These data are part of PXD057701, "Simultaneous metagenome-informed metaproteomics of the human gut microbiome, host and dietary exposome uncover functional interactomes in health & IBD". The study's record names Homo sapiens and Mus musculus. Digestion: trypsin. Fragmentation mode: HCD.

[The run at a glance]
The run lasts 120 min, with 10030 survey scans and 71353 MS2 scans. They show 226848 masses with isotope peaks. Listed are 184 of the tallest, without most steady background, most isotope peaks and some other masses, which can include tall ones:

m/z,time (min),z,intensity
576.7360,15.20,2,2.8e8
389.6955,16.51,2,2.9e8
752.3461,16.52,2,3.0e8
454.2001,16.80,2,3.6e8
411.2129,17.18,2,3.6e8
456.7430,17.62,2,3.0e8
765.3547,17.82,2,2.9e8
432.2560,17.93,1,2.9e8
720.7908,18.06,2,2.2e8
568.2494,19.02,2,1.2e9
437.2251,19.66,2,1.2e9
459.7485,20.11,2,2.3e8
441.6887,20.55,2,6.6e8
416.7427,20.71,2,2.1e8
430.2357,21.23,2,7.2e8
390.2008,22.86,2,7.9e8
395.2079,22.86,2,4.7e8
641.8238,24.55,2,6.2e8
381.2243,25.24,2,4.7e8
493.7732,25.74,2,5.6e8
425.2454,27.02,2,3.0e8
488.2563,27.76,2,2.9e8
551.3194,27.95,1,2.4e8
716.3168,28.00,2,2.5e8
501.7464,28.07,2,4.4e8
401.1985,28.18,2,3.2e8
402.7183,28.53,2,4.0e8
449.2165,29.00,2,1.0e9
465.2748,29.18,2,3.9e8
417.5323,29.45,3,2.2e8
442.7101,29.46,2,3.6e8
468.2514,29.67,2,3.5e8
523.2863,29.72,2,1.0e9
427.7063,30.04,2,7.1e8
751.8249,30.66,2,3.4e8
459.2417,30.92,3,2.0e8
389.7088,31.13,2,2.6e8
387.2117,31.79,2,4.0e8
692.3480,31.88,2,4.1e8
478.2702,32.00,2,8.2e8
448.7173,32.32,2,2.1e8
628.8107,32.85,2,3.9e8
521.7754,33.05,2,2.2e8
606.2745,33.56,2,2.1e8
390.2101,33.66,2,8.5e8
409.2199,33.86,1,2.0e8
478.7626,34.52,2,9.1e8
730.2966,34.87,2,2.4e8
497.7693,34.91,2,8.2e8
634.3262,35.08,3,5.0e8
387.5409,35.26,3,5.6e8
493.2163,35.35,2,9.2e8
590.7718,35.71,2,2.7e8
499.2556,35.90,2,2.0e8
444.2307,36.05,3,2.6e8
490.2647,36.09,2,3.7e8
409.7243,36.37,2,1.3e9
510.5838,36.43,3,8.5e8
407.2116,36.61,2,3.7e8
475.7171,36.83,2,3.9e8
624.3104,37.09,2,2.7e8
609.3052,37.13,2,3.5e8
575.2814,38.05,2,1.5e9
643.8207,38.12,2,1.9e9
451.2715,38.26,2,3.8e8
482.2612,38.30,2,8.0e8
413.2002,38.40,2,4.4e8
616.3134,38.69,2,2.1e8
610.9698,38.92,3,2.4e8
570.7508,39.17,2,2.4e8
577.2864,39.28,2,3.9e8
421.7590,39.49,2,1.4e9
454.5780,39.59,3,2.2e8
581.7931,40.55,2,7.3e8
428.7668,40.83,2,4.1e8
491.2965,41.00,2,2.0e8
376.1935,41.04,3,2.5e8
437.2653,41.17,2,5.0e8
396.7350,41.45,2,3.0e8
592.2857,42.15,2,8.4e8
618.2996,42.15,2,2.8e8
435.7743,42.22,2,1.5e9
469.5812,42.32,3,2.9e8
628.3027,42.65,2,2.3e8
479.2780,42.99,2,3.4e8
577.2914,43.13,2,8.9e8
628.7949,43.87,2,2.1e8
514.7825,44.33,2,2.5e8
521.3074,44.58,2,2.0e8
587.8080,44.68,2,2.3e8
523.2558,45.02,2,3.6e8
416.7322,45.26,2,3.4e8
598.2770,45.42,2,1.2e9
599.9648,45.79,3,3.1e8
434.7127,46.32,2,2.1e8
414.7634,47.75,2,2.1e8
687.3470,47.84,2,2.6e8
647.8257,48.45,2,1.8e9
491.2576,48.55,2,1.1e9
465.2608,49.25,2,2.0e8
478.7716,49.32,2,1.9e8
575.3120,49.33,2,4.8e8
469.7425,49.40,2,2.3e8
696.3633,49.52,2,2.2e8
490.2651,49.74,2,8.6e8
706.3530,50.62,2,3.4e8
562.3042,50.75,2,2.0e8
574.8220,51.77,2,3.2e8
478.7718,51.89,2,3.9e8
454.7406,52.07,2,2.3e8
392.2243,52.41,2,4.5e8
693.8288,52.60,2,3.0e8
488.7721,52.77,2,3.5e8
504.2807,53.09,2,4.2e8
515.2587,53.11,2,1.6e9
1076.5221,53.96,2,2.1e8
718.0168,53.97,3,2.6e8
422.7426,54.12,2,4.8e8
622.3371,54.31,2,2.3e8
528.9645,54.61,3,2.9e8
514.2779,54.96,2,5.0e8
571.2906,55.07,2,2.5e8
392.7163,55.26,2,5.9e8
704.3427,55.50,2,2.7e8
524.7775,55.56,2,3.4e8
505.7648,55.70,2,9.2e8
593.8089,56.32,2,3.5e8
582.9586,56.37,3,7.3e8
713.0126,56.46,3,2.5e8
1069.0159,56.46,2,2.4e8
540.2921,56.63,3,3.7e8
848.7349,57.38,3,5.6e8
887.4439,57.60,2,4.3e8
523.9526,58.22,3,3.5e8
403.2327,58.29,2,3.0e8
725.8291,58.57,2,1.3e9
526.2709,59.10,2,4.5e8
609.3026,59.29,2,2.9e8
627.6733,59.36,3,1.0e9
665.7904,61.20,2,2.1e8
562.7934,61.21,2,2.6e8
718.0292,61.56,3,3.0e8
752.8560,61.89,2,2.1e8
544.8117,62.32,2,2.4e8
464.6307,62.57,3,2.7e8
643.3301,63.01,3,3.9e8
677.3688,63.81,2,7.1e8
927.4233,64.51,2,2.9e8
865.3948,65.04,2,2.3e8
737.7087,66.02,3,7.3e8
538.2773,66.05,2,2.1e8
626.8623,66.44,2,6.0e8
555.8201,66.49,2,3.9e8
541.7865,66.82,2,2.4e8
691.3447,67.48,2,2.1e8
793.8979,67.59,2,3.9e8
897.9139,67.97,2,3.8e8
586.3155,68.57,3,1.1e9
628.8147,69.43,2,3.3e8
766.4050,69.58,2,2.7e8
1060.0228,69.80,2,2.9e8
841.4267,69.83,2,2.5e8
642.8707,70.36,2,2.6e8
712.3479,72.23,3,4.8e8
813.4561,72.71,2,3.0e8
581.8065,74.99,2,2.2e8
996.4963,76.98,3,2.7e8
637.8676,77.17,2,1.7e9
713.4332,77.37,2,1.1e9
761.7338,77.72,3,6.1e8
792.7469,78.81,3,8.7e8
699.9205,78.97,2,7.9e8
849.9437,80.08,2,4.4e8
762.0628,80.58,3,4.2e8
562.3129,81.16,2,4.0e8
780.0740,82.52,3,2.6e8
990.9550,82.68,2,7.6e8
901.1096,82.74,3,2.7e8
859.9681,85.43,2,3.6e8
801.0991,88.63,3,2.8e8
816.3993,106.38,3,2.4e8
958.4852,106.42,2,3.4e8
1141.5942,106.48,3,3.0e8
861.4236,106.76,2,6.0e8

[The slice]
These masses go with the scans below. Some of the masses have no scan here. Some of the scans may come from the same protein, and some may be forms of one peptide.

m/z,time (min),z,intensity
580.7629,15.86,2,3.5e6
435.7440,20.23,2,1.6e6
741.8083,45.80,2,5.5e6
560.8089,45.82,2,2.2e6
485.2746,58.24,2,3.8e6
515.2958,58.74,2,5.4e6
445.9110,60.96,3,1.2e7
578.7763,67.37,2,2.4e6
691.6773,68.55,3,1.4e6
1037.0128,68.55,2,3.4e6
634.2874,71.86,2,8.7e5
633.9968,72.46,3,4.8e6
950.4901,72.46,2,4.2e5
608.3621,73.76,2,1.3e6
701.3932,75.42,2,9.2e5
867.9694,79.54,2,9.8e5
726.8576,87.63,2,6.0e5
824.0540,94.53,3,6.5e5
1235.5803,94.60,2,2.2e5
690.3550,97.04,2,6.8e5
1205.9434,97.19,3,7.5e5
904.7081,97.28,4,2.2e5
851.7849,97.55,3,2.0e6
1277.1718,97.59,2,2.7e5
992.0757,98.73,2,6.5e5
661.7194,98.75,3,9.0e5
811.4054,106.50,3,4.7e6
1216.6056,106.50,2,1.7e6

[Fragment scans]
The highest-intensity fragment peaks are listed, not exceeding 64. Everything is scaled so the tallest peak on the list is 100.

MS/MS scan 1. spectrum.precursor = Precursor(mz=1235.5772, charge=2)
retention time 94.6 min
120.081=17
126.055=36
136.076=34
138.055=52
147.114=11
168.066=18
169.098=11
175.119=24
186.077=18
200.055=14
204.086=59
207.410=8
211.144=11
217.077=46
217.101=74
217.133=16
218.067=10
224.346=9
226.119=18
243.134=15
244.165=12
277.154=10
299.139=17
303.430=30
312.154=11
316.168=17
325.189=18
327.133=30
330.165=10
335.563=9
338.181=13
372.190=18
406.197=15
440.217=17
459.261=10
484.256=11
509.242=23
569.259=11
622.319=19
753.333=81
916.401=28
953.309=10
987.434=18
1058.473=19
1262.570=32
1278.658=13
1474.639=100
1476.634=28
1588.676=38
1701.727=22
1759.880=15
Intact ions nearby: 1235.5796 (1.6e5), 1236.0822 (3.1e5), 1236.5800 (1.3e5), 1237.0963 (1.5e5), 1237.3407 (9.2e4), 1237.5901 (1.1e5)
Likeliest peptide: YYLESILNPDGFAAYPC(+57.02)ASYR
Reliability: 0.99
Source protein: Inactive pancreatic lipase-related protein 1 (Pnliprp1, Q5BKQ4, Mus musculus)
Peak annotations: 120.081 [imm. F], 136.076 [imm. Y], 175.119 [y1], 299.139 [a2], 312.154 [int(LES-H2O)], 325.189 [int(LNP)], 327.133 [b2], 330.165 [int(LES)], 338.181 [y2], 406.197 [int(YLE)], 440.217 [b3], 569.259 [b4], 753.333 [y6], 916.401 [y7], 987.434 [y8], 1058.473 [y9], 1262.570 [y11], 1474.639 [y13], 1588.676 [y14]

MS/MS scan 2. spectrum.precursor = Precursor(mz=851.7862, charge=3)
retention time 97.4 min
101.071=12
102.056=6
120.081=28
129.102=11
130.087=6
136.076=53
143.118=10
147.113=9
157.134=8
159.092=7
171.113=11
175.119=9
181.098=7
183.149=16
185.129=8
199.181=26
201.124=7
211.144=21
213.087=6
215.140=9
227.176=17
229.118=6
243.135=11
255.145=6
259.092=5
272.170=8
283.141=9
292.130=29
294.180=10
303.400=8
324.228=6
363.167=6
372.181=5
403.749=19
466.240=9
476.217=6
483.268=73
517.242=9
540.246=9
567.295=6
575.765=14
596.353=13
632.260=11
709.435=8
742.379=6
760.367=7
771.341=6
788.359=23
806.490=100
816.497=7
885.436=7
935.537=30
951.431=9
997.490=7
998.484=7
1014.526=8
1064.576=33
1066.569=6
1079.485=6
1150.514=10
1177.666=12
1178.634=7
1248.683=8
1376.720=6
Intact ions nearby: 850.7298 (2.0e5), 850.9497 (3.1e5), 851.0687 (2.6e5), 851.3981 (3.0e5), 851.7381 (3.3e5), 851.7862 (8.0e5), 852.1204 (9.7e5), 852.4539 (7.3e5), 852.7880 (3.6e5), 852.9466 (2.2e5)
Likeliest peptide: LIPANYADGVYQALEEPLLPNPR
Reliability: 0.99
Source protein: NAD(P)H oxidase (H2O2-forming) (Duox2, A0A494BAW1, Mus musculus)
Peak annotations: 101.071 [imm. Q], 102.056 [imm. E], 136.076 [imm. Y], 157.134 [int(AL-CO)], 175.119 [y1], 183.149 [int(IP-CO)], 185.129 [int(AL)], 199.181 [a2], 211.144 [int(IP)], 215.140 [int(LE-CO)], 227.176 [b2], 243.135 [int(LE)], 255.145 [y2-NH3], 259.092 [int(EE)], 272.170 [y2], 283.141 [int(PAN)], 292.130 [int(YQ)], 324.228 [b3], 363.167 [int(YQA)], 403.749 [y7++], 466.240 [y4-NH3], 483.268 [y4], 517.242 [int(PANYA)], 596.353 [y5], 709.435 [y6], 806.490 [y7], 935.537 [y8], 1014.526 [b10], 1064.576 [y9], 1177.666 [y10]

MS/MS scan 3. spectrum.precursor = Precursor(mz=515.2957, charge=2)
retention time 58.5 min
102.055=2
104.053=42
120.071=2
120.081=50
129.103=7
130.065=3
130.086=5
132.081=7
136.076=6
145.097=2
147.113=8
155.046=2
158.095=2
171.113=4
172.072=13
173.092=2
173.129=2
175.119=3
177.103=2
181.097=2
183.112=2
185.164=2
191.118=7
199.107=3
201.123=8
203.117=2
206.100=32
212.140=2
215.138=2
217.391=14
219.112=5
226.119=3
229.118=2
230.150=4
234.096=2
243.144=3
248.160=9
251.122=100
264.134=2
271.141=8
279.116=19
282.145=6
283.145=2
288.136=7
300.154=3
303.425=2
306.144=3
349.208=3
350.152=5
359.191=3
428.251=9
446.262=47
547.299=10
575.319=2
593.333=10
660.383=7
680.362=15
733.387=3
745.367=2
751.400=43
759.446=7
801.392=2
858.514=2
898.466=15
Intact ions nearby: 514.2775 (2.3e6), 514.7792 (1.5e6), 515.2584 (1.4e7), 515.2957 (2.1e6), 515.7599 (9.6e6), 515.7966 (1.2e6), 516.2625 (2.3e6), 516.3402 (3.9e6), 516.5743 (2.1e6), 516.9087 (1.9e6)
Likeliest peptide: GNVVLPFQR
Reliability: 0.98
Source protein: NAD(P)H oxidase (H2O2-forming) (Duox2, A0A494BAW1, Mus musculus)
Peak annotations: 120.081 [imm. F], 155.046 [b2-NH3], 158.095 [y1-NH3], 172.072 [b2], 175.119 [y1], 243.144 [a3], 271.141 [b3], 547.299 [y4], 660.383 [y5], 759.446 [y6], 858.514 [y7]
Probably co-isolated: MFASFPTTK [z=2] - 147.113 [y1], 248.160 [y2], 279.116 [b2], 349.208 [y3], 350.152 [b3], 446.262 [y4], 593.333 [y5], 680.362 [y6], 751.400 [y7], 898.466 [y8]

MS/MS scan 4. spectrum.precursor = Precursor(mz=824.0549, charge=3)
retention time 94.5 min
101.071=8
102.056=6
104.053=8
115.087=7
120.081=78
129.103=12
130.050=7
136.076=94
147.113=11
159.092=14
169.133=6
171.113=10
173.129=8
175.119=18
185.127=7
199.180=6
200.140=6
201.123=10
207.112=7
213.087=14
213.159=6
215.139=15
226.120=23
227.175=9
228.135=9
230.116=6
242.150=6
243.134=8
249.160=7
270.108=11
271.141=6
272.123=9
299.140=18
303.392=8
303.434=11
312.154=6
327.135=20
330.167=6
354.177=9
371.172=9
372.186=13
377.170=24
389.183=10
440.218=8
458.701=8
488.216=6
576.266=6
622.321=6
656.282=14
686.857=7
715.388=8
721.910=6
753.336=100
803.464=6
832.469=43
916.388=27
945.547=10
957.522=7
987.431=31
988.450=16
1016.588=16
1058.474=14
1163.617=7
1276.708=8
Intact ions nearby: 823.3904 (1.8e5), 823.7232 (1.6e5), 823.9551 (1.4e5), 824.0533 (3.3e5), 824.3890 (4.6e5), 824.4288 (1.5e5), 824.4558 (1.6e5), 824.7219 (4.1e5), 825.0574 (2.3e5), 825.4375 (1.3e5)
Same neutral mass as scan 1, in a different charge state and at about the same time. Recurring here: that scan's b2, b3, y1, y6, y7, y8 and y9.
Likeliest peptide: YYLESILNPDGFAAYPC(+57.02)ASYR
Reliability: 0.90
Source protein: Inactive pancreatic lipase-related protein 1 (Pnliprp1, Q5BKQ4, Mus musculus)
Peak annotations: 102.056 [imm. E], 120.081 [imm. F], 136.076 [imm. Y], 173.129 [int(SI-CO)], 175.119 [y1], 199.180 [int(IL-CO)], 200.140 [int(LN-CO)], 201.123 [int(SI)], 213.087 [int(PD)], 215.139 [int(LE-CO)], 227.175 [int(IL)], 228.135 [int(LN)], 243.134 [int(LE)], 270.108 [int(PDG)], 299.140 [a2], 312.154 [int(LES-H2O)], 327.135 [b2], 330.167 [int(LES)], 377.170 [y6++], 440.218 [b3], 458.701 [y7++], 488.216 [int(PDGFA)], 656.282 [b5], 753.336 [y6], 916.388 [y7], 987.431 [y8], 1058.474 [y9]

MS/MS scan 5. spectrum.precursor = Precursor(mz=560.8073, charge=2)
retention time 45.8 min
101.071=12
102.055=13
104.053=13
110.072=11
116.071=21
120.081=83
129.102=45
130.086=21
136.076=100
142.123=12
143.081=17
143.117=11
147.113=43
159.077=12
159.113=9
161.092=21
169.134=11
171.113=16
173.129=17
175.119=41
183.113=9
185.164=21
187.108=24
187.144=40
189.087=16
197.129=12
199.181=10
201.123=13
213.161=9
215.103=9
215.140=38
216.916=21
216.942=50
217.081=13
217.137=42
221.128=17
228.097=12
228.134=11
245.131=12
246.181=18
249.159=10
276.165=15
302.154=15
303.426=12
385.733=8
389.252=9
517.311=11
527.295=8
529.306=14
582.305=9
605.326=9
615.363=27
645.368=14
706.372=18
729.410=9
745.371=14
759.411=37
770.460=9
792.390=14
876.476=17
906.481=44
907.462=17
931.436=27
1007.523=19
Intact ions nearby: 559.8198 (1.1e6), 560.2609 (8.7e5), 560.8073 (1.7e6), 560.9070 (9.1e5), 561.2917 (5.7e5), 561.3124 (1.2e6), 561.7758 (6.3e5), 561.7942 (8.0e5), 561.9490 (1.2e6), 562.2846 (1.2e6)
Likeliest peptide: LTFNQQLTR
Reliability: 0.90
Source protein: Transmembrane channel-like protein 5 (Tmc5, Q32NZ6, Mus musculus)
Peak annotations: 101.071 [imm. Q], 120.081 [imm. F], 175.119 [y1], 187.144 [a2], 197.129 [b2-H2O], 215.140 [b2], 276.165 [y2], 389.252 [y3], 517.311 [y4], 645.368 [y5], 759.411 [y6], 906.481 [y7], 1007.523 [y8]

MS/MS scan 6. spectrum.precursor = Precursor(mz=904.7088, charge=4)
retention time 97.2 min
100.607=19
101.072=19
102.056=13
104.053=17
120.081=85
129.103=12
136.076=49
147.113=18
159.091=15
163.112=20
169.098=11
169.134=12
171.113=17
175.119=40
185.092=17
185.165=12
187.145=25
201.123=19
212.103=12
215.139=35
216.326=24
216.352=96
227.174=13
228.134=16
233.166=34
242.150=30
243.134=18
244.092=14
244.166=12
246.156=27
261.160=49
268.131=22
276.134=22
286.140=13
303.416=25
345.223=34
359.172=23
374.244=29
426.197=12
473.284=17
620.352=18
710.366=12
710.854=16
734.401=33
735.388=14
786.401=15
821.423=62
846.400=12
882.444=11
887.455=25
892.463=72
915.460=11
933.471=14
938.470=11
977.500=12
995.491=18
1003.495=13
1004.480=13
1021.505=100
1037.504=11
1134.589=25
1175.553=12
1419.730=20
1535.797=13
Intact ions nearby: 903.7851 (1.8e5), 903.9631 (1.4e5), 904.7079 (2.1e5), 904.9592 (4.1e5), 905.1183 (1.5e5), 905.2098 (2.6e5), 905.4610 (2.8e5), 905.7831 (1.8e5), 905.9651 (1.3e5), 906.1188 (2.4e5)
Likeliest peptide: FLLYTNENPTAFQTLQLSDPSTIEASNFQVAR
Reliability: 0.90
Source protein: Inactive pancreatic lipase-related protein 1 (Pnliprp1, Q5BKQ4, Mus musculus)
Peak annotations: 101.072 [imm. Q], 102.056 [imm. E], 120.081 [imm. F], 136.076 [imm. Y], 171.113 [int(VA)], 175.119 [y1], 185.092 [int(PS)], 187.145 [int(TL-CO)], 201.123 [int(LS)], 212.103 [int(NP)], 215.139 [int(TL)], 227.174 [int(LL)], 228.134 [int(QV)], 233.166 [a2], 242.150 [int(LQ)], 243.134 [int(IE)], 244.092 [int(NE)], 246.156 [y2], 261.160 [b2], 268.131 [int(PST-H2O)], 276.134 [int(FQ)], 286.140 [int(PST)], 345.223 [y3], 374.244 [b3], 473.284 [y4], 620.352 [y5], 710.366 [y13++], 734.401 [y6], 821.423 [y7], 892.463 [y8], 995.491 [b8], 1003.495 [y9-H2O], 1004.480 [y9-NH3], 1021.505 [y9], 1134.589 [y10], 1419.730 [y13]

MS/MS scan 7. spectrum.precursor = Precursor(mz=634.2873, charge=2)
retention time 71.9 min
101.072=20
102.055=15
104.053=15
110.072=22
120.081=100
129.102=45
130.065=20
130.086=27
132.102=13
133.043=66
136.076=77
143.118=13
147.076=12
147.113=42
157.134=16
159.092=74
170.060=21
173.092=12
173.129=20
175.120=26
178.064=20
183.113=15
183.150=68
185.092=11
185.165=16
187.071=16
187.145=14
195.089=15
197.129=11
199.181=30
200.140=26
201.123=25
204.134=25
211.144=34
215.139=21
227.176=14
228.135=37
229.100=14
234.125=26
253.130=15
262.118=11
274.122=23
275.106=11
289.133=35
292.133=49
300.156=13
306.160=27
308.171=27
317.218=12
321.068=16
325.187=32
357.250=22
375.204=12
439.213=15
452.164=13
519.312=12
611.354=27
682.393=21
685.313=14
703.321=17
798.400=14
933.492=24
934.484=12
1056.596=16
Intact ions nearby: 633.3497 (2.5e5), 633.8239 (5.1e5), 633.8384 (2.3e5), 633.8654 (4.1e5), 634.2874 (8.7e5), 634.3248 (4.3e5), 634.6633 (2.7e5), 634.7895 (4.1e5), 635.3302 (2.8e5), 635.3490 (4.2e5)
Likeliest peptide: GHLMYTLC(+57.02)C(+57.02)L
Reliability: 0.99
Source protein: Alpha-defensin 26 (Defa26, Q3L180, Mus musculus)
Peak annotations: 104.053 [imm. M], 110.072 [imm. H], 132.102 [y1], 133.043 [imm. C(cam)], 136.076 [imm. Y], 195.089 [b2], 274.122 [y2-H2O], 292.133 [y2], 308.171 [b3], 439.213 [b4], 452.164 [y3], 685.313 [b6-H2O], 703.321 [b6], 798.400 [b7-H2O]

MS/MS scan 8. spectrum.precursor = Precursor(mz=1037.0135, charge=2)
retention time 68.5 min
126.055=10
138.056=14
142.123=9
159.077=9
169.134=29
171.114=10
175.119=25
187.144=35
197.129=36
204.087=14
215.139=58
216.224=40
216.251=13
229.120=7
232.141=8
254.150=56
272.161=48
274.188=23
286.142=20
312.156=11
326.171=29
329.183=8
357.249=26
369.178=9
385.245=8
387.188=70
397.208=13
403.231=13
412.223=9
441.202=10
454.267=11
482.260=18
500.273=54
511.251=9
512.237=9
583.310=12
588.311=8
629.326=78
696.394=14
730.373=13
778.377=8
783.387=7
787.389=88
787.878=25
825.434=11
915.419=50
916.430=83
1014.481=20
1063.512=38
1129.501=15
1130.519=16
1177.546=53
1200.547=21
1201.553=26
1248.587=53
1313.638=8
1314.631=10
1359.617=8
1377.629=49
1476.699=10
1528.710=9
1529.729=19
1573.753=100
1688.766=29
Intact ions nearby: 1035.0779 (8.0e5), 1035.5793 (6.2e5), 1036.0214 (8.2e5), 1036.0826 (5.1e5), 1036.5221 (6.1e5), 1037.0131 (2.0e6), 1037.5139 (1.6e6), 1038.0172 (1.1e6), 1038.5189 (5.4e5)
Likeliest peptide: ITGLDPVEANFEGTPEEVR
Reliability: 0.99
Source protein: Inactive pancreatic lipase-related protein 1 (Pnliprp1, Q5BKQ4, Mus musculus)
Peak annotations: 159.077 [int(TG)], 171.114 [int(GL)], 175.119 [y1], 187.144 [a2], 197.129 [b2-H2O], 215.139 [b2], 229.120 [int(LD)], 254.150 [b3-H2O], 272.161 [b3], 274.188 [y2], 286.142 [int(GLD)], 312.156 [int(DPV)], 326.171 [int(LDP)], 357.249 [a4], 385.245 [b4], 387.188 [int(TGLD)], 397.208 [int(PVEA)], 403.231 [y3], 482.260 [b5-H2O], 500.273 [b5], 511.251 [int(PVEAN)], 629.326 [y5], 696.394 [b7], 730.373 [y6], 778.377 [y14-H2O++], 787.389 [y7], 825.434 [b8], 916.430 [y8], 1063.512 [y9], 1177.546 [y10], 1248.587 [y11], 1359.617 [y12-H2O], 1377.629 [y12], 1476.699 [y13], 1573.753 [y14], 1688.766 [y15]

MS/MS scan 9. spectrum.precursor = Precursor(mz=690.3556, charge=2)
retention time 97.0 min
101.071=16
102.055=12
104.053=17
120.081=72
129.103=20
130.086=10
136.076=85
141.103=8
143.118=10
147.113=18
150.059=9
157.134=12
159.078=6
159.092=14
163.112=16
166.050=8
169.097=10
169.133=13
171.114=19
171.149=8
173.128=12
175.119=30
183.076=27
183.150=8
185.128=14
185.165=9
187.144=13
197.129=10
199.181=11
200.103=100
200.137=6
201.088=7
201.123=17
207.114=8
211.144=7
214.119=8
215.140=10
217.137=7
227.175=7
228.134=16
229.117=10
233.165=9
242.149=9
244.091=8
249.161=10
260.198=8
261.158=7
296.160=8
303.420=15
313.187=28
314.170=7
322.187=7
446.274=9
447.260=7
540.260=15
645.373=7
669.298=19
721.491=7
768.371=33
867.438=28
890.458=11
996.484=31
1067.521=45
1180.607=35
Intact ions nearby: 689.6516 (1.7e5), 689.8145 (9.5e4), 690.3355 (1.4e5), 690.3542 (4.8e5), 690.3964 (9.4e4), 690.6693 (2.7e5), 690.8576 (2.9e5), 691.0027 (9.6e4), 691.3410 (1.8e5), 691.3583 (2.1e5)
Likeliest peptide: AQLAEVVESMFR
Reliability: 0.99
Source protein: NAD(P)H oxidase (H2O2-forming) (Duox2, A0A494BAW1, Mus musculus) (or a close relative)
Peak annotations: 101.071 [imm. Q], 102.055 [imm. E], 104.053 [imm. M], 120.081 [imm. F], 157.134 [int(LA-CO)], 175.119 [y1], 183.076 [b2-NH3], 185.128 [int(LA)], 200.103 [b2], 201.088 [int(AE)], 201.123 [int(EV-CO)], 229.117 [int(EV)], 242.149 [int(QL)], 296.160 [b3-NH3], 313.187 [b3], 314.170 [int(LAE)], 322.187 [y2], 540.260 [y4], 669.298 [y5], 768.371 [y6], 867.438 [y7], 996.484 [y8], 1067.521 [y9], 1180.607 [y10]

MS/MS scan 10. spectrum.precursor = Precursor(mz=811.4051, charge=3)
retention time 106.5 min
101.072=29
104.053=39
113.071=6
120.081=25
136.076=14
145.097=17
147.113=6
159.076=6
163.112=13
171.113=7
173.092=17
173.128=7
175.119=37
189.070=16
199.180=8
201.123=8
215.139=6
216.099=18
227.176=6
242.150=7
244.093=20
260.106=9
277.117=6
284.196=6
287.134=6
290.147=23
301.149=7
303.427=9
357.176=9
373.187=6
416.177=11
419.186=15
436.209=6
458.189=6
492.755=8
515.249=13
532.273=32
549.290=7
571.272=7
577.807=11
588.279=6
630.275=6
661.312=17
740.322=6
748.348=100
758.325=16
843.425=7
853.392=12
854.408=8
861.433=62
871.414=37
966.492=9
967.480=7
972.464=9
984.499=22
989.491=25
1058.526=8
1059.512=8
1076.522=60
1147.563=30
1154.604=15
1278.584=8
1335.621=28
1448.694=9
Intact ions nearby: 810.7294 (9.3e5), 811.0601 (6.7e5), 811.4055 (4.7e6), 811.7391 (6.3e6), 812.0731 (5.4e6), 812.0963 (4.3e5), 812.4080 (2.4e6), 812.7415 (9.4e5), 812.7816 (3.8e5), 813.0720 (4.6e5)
Likeliest peptide: TAQDVDQLLLGMASQISELEDR
Reliability: 0.99
Source protein: NAD(P)H oxidase (H2O2-forming) (Duox2, A0A494BAW1, Mus musculus)
Peak annotations: 101.072 [imm. Q], 104.053 [imm. M], 145.097 [a2], 159.076 [int(AS)], 171.113 [int(LG)], 173.092 [b2], 173.128 [int(IS-CO)], 175.119 [y1], 189.070 [int(GM)], 199.180 [int(LL-CO)], 201.123 [int(IS)], 216.099 [int(SQ)], 227.176 [int(LL)], 242.150 [int(QL)], 244.093 [int(QD)], 260.106 [int(GMA)], 284.196 [int(LLG)], 287.134 [int(ASQ)], 290.147 [y2], 301.149 [b3], 357.176 [int(DQL)], 416.177 [b4], 419.186 [y3], 458.189 [int(QDVD)], 515.249 [b5], 532.273 [y4], 630.275 [b6], 661.312 [y5], 740.322 [b7-H2O], 748.348 [y6], 758.325 [b7], 843.425 [y7-H2O], 853.392 [b8-H2O], 861.433 [y7], 871.414 [b8], 966.492 [b9-H2O], 967.480 [b9-NH3], 972.464 [y8-NH3], 984.499 [b9], 989.491 [y8], 1058.526 [y9-H2O], 1076.522 [y9], 1147.563 [y10], 1154.604 [b11], 1278.584 [y11], 1335.621 [y12], 1448.694 [y13]

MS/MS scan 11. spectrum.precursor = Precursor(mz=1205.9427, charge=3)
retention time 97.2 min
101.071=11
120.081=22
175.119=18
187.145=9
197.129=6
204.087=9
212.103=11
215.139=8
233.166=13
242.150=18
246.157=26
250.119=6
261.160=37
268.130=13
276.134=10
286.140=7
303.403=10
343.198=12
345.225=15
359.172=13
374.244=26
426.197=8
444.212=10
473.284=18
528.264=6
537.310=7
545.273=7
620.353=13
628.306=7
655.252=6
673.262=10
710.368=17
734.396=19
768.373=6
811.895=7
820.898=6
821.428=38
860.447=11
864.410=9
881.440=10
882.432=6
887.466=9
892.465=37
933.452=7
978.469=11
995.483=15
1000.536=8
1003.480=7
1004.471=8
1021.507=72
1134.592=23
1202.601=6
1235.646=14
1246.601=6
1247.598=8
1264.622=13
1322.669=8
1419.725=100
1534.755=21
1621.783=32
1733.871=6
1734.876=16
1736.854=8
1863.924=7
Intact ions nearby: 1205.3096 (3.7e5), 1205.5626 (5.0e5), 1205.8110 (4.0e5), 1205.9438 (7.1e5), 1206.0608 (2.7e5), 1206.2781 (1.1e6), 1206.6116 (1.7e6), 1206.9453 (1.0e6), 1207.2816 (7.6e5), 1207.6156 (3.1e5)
The same neutral mass as scan 6, at another charge and at about the same time. The peaks in common include scan 6's y5, y6, y7, y8, y9, y10, y13 and y13++.
Likeliest peptide: FLLYTNENPTAFQTLQLSDPSTIEASNFQVAR
Reliability: 0.99
Source protein: Inactive pancreatic lipase-related protein 1 (Pnliprp1, Q5BKQ4, Mus musculus)
Peak annotations: 101.071 [imm. Q], 120.081 [imm. F], 175.119 [y1], 187.145 [int(TL-CO)], 197.129 [int(TL-H2O)], 212.103 [int(NP)], 215.139 [int(TL)], 233.166 [a2], 242.150 [int(LQ)], 246.157 [y2], 261.160 [b2], 268.130 [int(PST-H2O)], 276.134 [int(FQ)], 286.140 [int(PST)], 343.198 [int(QTL)], 345.225 [y3], 374.244 [b3], 444.212 [int(QLSD)], 473.284 [y4], 528.264 [int(PSTIE)], 537.310 [b4], 545.273 [int(PTAFQ)], 620.353 [y5], 710.368 [y13++], 734.396 [y6], 821.428 [y7], 864.410 [b7-NH3], 881.440 [b7], 892.465 [y8], 995.483 [b8], 1021.507 [y9], 1134.592 [y10], 1235.646 [y11], 1247.598 [b11-NH3], 1264.622 [b11], 1322.669 [y12], 1419.725 [y13], 1534.755 [y14], 1621.783 [y15], 1734.876 [y16], 1736.854 [b15-NH3], 1863.924 [b16-H2O]

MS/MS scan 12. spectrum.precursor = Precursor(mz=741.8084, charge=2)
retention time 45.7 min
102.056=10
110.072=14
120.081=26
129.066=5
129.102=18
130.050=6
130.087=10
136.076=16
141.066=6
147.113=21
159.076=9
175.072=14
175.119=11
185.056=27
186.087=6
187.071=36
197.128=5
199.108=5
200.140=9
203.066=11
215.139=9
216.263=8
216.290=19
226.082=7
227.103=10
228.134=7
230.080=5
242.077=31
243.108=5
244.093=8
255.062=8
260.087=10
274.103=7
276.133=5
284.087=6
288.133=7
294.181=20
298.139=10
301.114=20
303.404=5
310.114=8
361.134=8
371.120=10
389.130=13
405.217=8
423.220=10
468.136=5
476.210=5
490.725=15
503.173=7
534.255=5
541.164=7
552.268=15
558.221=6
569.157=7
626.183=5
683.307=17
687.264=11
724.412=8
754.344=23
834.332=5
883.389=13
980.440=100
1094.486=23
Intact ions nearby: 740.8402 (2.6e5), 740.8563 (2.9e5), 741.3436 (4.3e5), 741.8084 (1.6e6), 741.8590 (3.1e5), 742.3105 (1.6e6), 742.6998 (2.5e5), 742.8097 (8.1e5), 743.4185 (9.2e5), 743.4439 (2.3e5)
Likeliest peptide: DSGENPEAMEEFK
Reliability: 0.99
Source protein: Odorant-binding protein 2a (Obp2a, Q8K1H9, Mus musculus)
Peak annotations: 102.056 [imm. E], 120.081 [imm. F], 129.102 [y1-H2O], 130.087 [y1-NH3], 147.113 [y1], 159.076 [int(GE-CO)], 175.072 [a2], 185.056 [b2-H2O], 187.071 [int(GE)], 199.108 [int(PE-CO)], 203.066 [b2], 226.082 [int(EN-H2O)], 227.103 [int(PE)], 242.077 [b3-H2O], 244.093 [int(EN)], 260.087 [b3], 274.103 [int(SGE)], 294.181 [y2], 298.139 [int(PEA)], 301.114 [int(GEN)], 361.134 [a4], 371.120 [b4-H2O], 389.130 [b4], 405.217 [y3-H2O], 423.220 [y3], 490.725 [y8++], 503.173 [b5], 534.255 [y4-H2O], 552.268 [y4], 558.221 [int(PEAME)], 683.307 [y5], 687.264 [int(PEAMEE)], 754.344 [y6], 883.389 [y7], 980.440 [y8], 1094.486 [y9]

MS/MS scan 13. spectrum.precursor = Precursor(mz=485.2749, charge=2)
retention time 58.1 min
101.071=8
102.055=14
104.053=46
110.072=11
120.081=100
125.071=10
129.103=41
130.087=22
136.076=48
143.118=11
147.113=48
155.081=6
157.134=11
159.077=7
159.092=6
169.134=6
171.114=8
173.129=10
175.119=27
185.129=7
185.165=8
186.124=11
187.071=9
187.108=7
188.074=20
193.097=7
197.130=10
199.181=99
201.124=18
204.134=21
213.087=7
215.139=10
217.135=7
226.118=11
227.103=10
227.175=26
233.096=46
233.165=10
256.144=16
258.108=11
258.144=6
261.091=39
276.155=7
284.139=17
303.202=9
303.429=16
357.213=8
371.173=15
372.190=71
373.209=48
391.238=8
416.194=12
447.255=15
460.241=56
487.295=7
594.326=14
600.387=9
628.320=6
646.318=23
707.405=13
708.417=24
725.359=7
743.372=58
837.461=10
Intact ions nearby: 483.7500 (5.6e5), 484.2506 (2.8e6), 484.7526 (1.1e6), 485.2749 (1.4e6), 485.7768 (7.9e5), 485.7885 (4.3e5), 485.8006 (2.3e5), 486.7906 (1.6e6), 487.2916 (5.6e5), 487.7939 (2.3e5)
Likeliest peptide: LLPWSPEK
Reliability: 0.80
Competing matches: ILPWSPEK [0.15]
I/L variants: identical fragment masses.
Source protein: Inactive pancreatic lipase-related protein 1 (Pnliprp1, Q5BKQ4, Mus musculus)
Peak annotations for the leading candidate: 102.055 [imm. E], 129.103 [y1-H2O], 130.087 [y1-NH3], 147.113 [y1], 159.092 [imm. W], 199.181 [a2], 227.175 [b2], 258.144 [y2-H2O], 276.155 [y2], 371.173 [int(PWS)], 372.190 [y6++], 373.209 [y3], 460.241 [y4], 646.318 [y5], 725.359 [y6-H2O], 743.372 [y6]

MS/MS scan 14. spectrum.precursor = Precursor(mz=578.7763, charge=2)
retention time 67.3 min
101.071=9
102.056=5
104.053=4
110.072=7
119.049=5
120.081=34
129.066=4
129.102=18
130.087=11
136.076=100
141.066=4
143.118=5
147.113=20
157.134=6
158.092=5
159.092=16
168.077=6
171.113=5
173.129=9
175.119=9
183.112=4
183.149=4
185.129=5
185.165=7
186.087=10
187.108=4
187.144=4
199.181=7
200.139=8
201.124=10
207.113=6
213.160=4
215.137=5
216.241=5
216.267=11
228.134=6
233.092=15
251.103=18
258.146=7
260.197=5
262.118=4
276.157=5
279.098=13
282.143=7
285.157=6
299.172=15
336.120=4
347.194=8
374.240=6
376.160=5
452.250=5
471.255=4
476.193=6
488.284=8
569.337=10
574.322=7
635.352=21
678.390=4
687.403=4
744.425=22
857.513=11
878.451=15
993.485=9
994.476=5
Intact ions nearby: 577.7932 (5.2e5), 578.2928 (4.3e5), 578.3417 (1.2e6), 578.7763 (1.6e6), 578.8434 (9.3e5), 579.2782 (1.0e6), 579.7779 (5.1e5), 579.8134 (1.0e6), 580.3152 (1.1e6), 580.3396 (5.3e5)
Likeliest peptide: YDGWFNNLK
Reliability: 0.99
Source protein: NAD(P)H oxidase (H2O2-forming) (Duox2, A0A494BAW1, Mus musculus)
Peak annotations: 120.081 [imm. F], 129.102 [y1-H2O], 130.087 [y1-NH3], 136.076 [imm. Y], 147.113 [y1], 159.092 [imm. W], 200.139 [int(NL-CO)], 228.134 [int(NL)], 251.103 [a2], 260.197 [y2], 262.118 [int(FN)], 279.098 [b2], 336.120 [b3], 374.240 [y3], 376.160 [int(FNN)], 471.255 [y4-NH3], 488.284 [y4], 635.352 [y5], 878.451 [y7], 993.485 [y8]
Probably co-isolated: QGLLGINIAEK [z=2] - 186.087 [b2], 276.157 [y2], 299.172 [b3], 347.194 [y3], 574.322 [y5], 687.403 [y6], 744.425 [y7], 857.513 [y8]

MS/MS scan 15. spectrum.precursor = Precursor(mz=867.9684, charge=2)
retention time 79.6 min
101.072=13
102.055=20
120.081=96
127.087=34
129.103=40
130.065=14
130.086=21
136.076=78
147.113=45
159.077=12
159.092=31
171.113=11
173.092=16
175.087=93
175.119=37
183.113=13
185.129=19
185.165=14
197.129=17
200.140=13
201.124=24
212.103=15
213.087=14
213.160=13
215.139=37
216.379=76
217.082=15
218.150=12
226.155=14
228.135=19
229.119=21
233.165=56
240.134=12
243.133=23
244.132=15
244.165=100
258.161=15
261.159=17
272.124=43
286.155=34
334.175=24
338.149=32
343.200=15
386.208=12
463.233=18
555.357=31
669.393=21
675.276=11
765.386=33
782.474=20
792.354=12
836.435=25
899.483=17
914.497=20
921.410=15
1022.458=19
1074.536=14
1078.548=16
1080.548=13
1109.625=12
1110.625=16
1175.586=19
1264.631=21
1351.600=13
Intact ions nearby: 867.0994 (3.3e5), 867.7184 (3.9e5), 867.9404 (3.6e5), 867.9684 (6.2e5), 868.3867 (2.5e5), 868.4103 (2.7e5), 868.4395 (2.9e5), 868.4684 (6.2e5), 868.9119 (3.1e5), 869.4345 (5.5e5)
Likeliest peptide: none found

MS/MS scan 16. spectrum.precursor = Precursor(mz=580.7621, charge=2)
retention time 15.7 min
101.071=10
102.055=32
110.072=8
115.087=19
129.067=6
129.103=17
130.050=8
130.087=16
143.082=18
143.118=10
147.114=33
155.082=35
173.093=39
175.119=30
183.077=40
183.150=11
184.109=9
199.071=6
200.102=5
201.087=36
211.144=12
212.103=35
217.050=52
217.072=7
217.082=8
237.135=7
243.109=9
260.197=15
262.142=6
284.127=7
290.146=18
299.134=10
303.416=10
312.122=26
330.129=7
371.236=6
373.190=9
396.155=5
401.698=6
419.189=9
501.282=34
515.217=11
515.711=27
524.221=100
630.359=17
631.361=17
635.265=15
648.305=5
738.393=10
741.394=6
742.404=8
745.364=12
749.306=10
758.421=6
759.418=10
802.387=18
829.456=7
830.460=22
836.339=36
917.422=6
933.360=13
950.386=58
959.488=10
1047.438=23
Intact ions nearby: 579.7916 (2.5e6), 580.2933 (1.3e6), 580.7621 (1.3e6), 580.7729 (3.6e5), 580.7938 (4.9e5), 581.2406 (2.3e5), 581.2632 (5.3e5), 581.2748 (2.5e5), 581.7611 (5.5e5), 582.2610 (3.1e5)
Likeliest peptide: IPNSNSEEDR
Reliability: 0.99
Source protein: Transmembrane 4 L6 family member 20 (Tm4sf20, Q9CQY8, Mus musculus)
Peak annotations: 102.055 [imm. E], 175.119 [y1], 183.150 [a2], 211.144 [b2], 290.146 [y2], 299.134 [int(PNS)], 419.189 [y3], 515.217 [y9-H2O++], 515.711 [y9-NH3++], 524.221 [y9++], 635.265 [y5], 749.306 [y6], 836.339 [y7], 933.360 [y8-NH3], 950.386 [y8], 1047.438 [y9]

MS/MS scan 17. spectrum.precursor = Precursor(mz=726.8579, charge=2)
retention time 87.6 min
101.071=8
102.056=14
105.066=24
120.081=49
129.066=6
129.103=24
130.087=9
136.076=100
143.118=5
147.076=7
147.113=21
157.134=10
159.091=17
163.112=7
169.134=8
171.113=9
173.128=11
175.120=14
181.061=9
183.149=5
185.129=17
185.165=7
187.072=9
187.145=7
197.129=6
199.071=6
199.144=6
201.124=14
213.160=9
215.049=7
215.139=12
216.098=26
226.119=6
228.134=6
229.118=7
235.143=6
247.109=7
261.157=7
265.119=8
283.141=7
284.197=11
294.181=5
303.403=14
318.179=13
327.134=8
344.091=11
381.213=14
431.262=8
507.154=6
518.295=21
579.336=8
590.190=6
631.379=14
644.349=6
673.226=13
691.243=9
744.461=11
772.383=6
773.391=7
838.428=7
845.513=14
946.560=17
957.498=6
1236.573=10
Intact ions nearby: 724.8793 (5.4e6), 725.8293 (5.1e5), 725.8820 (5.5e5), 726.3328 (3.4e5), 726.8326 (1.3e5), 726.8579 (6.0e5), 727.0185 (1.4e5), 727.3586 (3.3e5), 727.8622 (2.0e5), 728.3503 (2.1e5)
Likeliest peptide: C(+39.99)AEYTTLLSLGNK
Reliability: 0.75
Source protein: ADP-ribosyl cyclase/cyclic ADP-ribose hydrolase 2 (Bst1, Q64277, Mus musculus), if the peptide is right
Peak annotations: 102.056 [imm. E], 129.103 [y1-H2O], 130.087 [y1-NH3], 136.076 [imm. Y], 147.113 [y1], 215.049 [b2], 261.157 [y2], 318.179 [y3], 344.091 [b3], 431.262 [y4], 507.154 [b4], 518.295 [y5], 590.190 [b5-H2O], 631.379 [y6], 691.243 [b6-H2O], 744.461 [y7], 845.513 [y8], 946.560 [y9]

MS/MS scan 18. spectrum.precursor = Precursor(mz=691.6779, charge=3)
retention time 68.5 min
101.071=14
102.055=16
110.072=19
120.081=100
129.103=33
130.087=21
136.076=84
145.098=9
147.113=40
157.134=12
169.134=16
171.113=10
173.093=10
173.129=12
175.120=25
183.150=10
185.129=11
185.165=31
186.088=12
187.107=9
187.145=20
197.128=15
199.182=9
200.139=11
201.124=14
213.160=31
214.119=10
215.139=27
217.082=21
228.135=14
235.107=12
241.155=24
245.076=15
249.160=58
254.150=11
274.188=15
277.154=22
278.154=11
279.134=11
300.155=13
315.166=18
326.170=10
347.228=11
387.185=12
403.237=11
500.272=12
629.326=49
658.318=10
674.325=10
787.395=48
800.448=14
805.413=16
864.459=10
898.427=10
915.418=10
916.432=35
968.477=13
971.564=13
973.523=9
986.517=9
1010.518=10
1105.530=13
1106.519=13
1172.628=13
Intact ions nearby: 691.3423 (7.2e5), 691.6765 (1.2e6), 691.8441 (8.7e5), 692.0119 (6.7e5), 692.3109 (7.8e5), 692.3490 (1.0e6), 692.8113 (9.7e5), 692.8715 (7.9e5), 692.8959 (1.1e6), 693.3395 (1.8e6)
The same neutral mass as scan 8, at another charge and at about the same time. The peaks in common include that scan's b2, b5, y1, y2, y5, y7 and y8.
Likeliest peptide: ITGLDPVEANFEGTPEEVR
Reliability: 0.99
Source protein: Inactive pancreatic lipase-related protein 1 (Pnliprp1, Q5BKQ4, Mus musculus)
Peak annotations: 102.055 [imm. E], 120.081 [imm. F], 175.120 [y1], 187.145 [a2], 197.128 [b2-H2O], 215.139 [b2], 254.150 [b3-H2O], 274.188 [y2], 300.155 [int(VEA)], 315.166 [y5++], 326.170 [int(LDP)], 387.185 [int(TGLD)], 500.272 [b5], 629.326 [y5], 658.318 [int(PVEANF)], 787.395 [y7], 898.427 [y8-H2O], 916.432 [y8], 1010.518 [b10]

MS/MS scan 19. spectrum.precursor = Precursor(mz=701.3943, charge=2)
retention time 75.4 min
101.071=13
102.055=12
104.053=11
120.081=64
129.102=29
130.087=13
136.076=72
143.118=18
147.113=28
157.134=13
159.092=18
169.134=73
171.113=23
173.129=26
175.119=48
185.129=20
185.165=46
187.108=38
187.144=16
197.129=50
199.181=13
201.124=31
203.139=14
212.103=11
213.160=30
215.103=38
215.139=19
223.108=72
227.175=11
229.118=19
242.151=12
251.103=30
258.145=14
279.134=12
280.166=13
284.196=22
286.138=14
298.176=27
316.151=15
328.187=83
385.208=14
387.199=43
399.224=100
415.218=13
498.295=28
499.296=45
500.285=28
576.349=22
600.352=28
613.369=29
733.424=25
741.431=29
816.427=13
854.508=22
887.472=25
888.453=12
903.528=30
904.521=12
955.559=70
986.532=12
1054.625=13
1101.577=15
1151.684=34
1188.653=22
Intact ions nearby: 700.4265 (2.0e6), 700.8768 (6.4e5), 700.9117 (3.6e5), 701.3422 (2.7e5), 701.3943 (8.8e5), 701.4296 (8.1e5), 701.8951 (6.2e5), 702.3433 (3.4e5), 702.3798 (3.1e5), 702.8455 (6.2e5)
Likeliest peptide: SYPVTLQLLPDR
Reliability: 0.99
Source protein: NAD(P)H oxidase (H2O2-forming) (Duox2, A0A494BAW1, Mus musculus)
Peak annotations: 101.071 [imm. Q], 136.076 [imm. Y], 175.119 [y1], 223.108 [a2], 251.103 [b2], 280.166 [int(PVT-H2O)], 298.176 [int(PVT)], 387.199 [y3], 500.285 [y4], 576.349 [y10++], 613.369 [y5], 741.431 [y6], 854.508 [y7], 955.559 [y8], 1054.625 [y9], 1151.684 [y10]

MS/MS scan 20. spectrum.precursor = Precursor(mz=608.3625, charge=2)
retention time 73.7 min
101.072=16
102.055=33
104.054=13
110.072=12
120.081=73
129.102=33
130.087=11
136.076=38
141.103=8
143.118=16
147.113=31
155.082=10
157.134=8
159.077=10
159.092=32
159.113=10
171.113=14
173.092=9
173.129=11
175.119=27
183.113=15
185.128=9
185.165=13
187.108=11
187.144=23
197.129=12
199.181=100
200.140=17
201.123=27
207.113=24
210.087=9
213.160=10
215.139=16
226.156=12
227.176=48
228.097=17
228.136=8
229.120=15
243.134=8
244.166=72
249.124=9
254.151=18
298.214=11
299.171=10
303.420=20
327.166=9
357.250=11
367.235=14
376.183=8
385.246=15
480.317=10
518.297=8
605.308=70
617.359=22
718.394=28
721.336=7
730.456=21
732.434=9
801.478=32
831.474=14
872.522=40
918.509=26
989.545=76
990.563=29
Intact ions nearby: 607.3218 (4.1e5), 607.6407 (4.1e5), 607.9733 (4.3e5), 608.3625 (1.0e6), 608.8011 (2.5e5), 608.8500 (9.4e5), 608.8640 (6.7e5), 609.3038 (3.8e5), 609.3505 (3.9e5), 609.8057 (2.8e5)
Likeliest peptide: LIASLIPMTTR
Reliability: 0.99
Source protein: Transmembrane channel-like protein 5 (Tmc5, Q32NZ6, Mus musculus)
Peak annotations: 104.054 [imm. M], 175.119 [y1], 199.181 [a2], 227.176 [b2], 298.214 [b3], 357.250 [a4], 367.235 [b4-H2O], 385.246 [b4], 480.317 [b5-H2O], 605.308 [y5], 718.394 [y6], 831.474 [y7], 918.509 [y8], 989.545 [y9]

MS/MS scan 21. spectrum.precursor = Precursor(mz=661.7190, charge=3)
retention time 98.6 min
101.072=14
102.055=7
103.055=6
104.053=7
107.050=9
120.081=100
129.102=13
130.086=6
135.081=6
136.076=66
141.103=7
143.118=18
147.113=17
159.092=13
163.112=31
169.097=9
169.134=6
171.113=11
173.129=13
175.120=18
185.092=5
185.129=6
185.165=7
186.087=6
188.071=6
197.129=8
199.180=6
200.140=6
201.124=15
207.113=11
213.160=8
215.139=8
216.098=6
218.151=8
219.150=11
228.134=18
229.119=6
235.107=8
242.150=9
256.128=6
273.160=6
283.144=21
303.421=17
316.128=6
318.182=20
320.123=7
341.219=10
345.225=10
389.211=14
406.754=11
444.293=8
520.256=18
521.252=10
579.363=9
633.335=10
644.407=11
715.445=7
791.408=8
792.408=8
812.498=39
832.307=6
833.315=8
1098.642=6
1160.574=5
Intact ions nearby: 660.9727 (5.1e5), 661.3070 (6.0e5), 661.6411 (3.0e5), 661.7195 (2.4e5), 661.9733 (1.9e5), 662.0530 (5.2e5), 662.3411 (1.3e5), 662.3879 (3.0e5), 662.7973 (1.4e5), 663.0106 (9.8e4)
Likeliest peptide: GLFVQLVQANTPASLVGLR
Reliability: 0.99
Source protein: Syntenin-2 (Sdcbp2, Q99JZ0, Mus musculus)
Peak annotations: 101.072 [imm. Q], 120.081 [imm. F], 143.118 [a2], 171.113 [b2], 175.120 [y1], 256.128 [int(PAS)], 318.182 [b3], 341.219 [int(VQL)], 345.225 [y3], 406.754 [y8++], 444.293 [y4], 644.407 [y6], 715.445 [y7], 812.498 [y8]

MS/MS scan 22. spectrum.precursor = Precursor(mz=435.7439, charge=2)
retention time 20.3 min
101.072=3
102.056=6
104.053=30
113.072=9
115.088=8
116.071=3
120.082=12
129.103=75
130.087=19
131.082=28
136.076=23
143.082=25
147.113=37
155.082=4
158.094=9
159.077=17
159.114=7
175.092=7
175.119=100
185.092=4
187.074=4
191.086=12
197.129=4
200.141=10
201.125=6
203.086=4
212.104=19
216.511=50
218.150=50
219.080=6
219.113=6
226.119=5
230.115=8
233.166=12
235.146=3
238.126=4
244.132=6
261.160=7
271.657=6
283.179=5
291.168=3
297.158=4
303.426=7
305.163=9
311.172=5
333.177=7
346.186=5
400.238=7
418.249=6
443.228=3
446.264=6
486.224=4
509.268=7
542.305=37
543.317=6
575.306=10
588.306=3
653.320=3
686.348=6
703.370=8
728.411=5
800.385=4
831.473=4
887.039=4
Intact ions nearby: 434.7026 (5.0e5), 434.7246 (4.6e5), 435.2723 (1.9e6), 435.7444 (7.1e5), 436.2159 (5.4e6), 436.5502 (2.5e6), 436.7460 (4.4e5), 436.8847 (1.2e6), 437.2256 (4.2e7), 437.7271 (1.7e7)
Likeliest peptide: unknown

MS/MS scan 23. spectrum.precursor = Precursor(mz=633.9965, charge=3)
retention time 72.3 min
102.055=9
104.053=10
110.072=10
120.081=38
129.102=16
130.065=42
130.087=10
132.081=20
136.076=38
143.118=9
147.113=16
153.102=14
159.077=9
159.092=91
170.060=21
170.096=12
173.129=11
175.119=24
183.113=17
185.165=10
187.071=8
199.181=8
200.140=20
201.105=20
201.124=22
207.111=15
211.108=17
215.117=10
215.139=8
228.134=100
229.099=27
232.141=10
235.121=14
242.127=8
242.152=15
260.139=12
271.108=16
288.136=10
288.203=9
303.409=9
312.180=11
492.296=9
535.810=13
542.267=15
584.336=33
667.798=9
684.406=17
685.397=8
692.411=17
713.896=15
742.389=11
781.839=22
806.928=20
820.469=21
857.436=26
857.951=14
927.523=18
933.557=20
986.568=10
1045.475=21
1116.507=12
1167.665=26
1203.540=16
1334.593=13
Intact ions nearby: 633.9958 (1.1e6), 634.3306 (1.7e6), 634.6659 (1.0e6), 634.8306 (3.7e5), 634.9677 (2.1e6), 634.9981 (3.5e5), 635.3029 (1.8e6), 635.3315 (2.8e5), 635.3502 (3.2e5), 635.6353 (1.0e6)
Likeliest peptide: WTGEGTTPHLQSIFLGR
Reliability: 0.99
Source protein: a variant or close relative of ADP-ribosyl cyclase/cyclic ADP-ribose hydrolase 2 (Bst1, Q64277, Mus musculus)
Peak annotations: 102.055 [imm. E], 110.072 [imm. H], 120.081 [imm. F], 159.092 [imm. W], 175.119 [y1], 215.117 [y2-NH3], 232.141 [y2], 260.139 [a2], 288.136 [b2], 492.296 [y4], 535.810 [y9++], 584.336 [y10++], 692.411 [y6], 713.896 [y13++], 806.928 [y15++], 820.469 [y7], 933.557 [y8], 1167.665 [y10]

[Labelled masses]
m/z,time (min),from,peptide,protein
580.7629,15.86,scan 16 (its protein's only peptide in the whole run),IPNSNSEEDR,Tm4sf20 (rests on one peptide)
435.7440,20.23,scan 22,no label,-
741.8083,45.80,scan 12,DSGENPEAMEEFK,Obp2a
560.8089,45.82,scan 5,LTFNQQLTR,Tmc5
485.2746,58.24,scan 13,LLPWSPEK (I or L uncertain),Pnliprp1
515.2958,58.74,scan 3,GNVVLPFQR,Duox2
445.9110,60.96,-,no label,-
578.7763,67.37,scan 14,YDGWFNNLK,Duox2
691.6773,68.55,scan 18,ITGLDPVEANFEGTPEEVR,Pnliprp1
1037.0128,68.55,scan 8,ITGLDPVEANFEGTPEEVR,Pnliprp1
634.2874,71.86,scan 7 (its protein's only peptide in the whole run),GHLMYTLC(+57.02)C(+57.02)L,Defa26 (rests on one peptide)
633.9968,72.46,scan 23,WTGEGTTPHLQSIFLGR,a variant or close relative of Bst1
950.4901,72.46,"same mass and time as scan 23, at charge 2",WTGEGTTPHLQSIFLGR,a variant or close relative of Bst1
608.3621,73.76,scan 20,LIASLIPMTTR,Tmc5
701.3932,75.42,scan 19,SYPVTLQLLPDR,Duox2
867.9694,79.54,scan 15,no label,-
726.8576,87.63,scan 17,C(+39.99)AEYTTLLSLGNK (uncertain),"Bst1, if the peptide is right"
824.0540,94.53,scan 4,YYLESILNPDGFAAYPC(+57.02)ASYR,Pnliprp1
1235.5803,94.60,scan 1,YYLESILNPDGFAAYPC(+57.02)ASYR,Pnliprp1
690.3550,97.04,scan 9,AQLAEVVESMFR,Duox2 (or a close relative)
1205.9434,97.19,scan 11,FLLYTNENPTAFQTLQLSDPSTIEASNFQVAR,Pnliprp1
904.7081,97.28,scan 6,FLLYTNENPTAFQTLQLSDPSTIEASNFQVAR,Pnliprp1
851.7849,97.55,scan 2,LIPANYADGVYQALEEPLLPNPR,Duox2
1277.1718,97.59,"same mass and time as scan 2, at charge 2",LIPANYADGVYQALEEPLLPNPR,Duox2
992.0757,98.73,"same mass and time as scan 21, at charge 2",GLFVQLVQANTPASLVGLR,Sdcbp2
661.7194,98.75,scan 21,GLFVQLVQANTPASLVGLR,Sdcbp2
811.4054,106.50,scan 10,TAQDVDQLLLGMASQISELEDR,Duox2
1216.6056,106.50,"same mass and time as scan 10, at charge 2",TAQDVDQLLLGMASQISELEDR,Duox2

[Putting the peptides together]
- Scans 1, 4, 6, 8, 11, 13 and 18: 4 peptides of Inactive pancreatic lipase-related protein 1 (Pnliprp1, Q5BKQ4, Mus musculus). These scans cover residues 44-51, 56-87, 190-208 and 287-307 of its 473 residues.
- Scans 2, 3, 9, 10, 14 and 19: 6 peptides of NAD(P)H oxidase (H2O2-forming) (Duox2, A0A494BAW1, Mus musculus). These scans cover residues 38-46, 60-82, 146-154, 383-404, 659-670 and 898-909 of its 1545 residues. 1 of the peptides could also come from a close relative.
- Scans 5 and 20: 2 peptides of Transmembrane channel-like protein 5 (Tmc5, Q32NZ6, Mus musculus). These scans cover residues 315-325 and 569-577 of its 967 residues.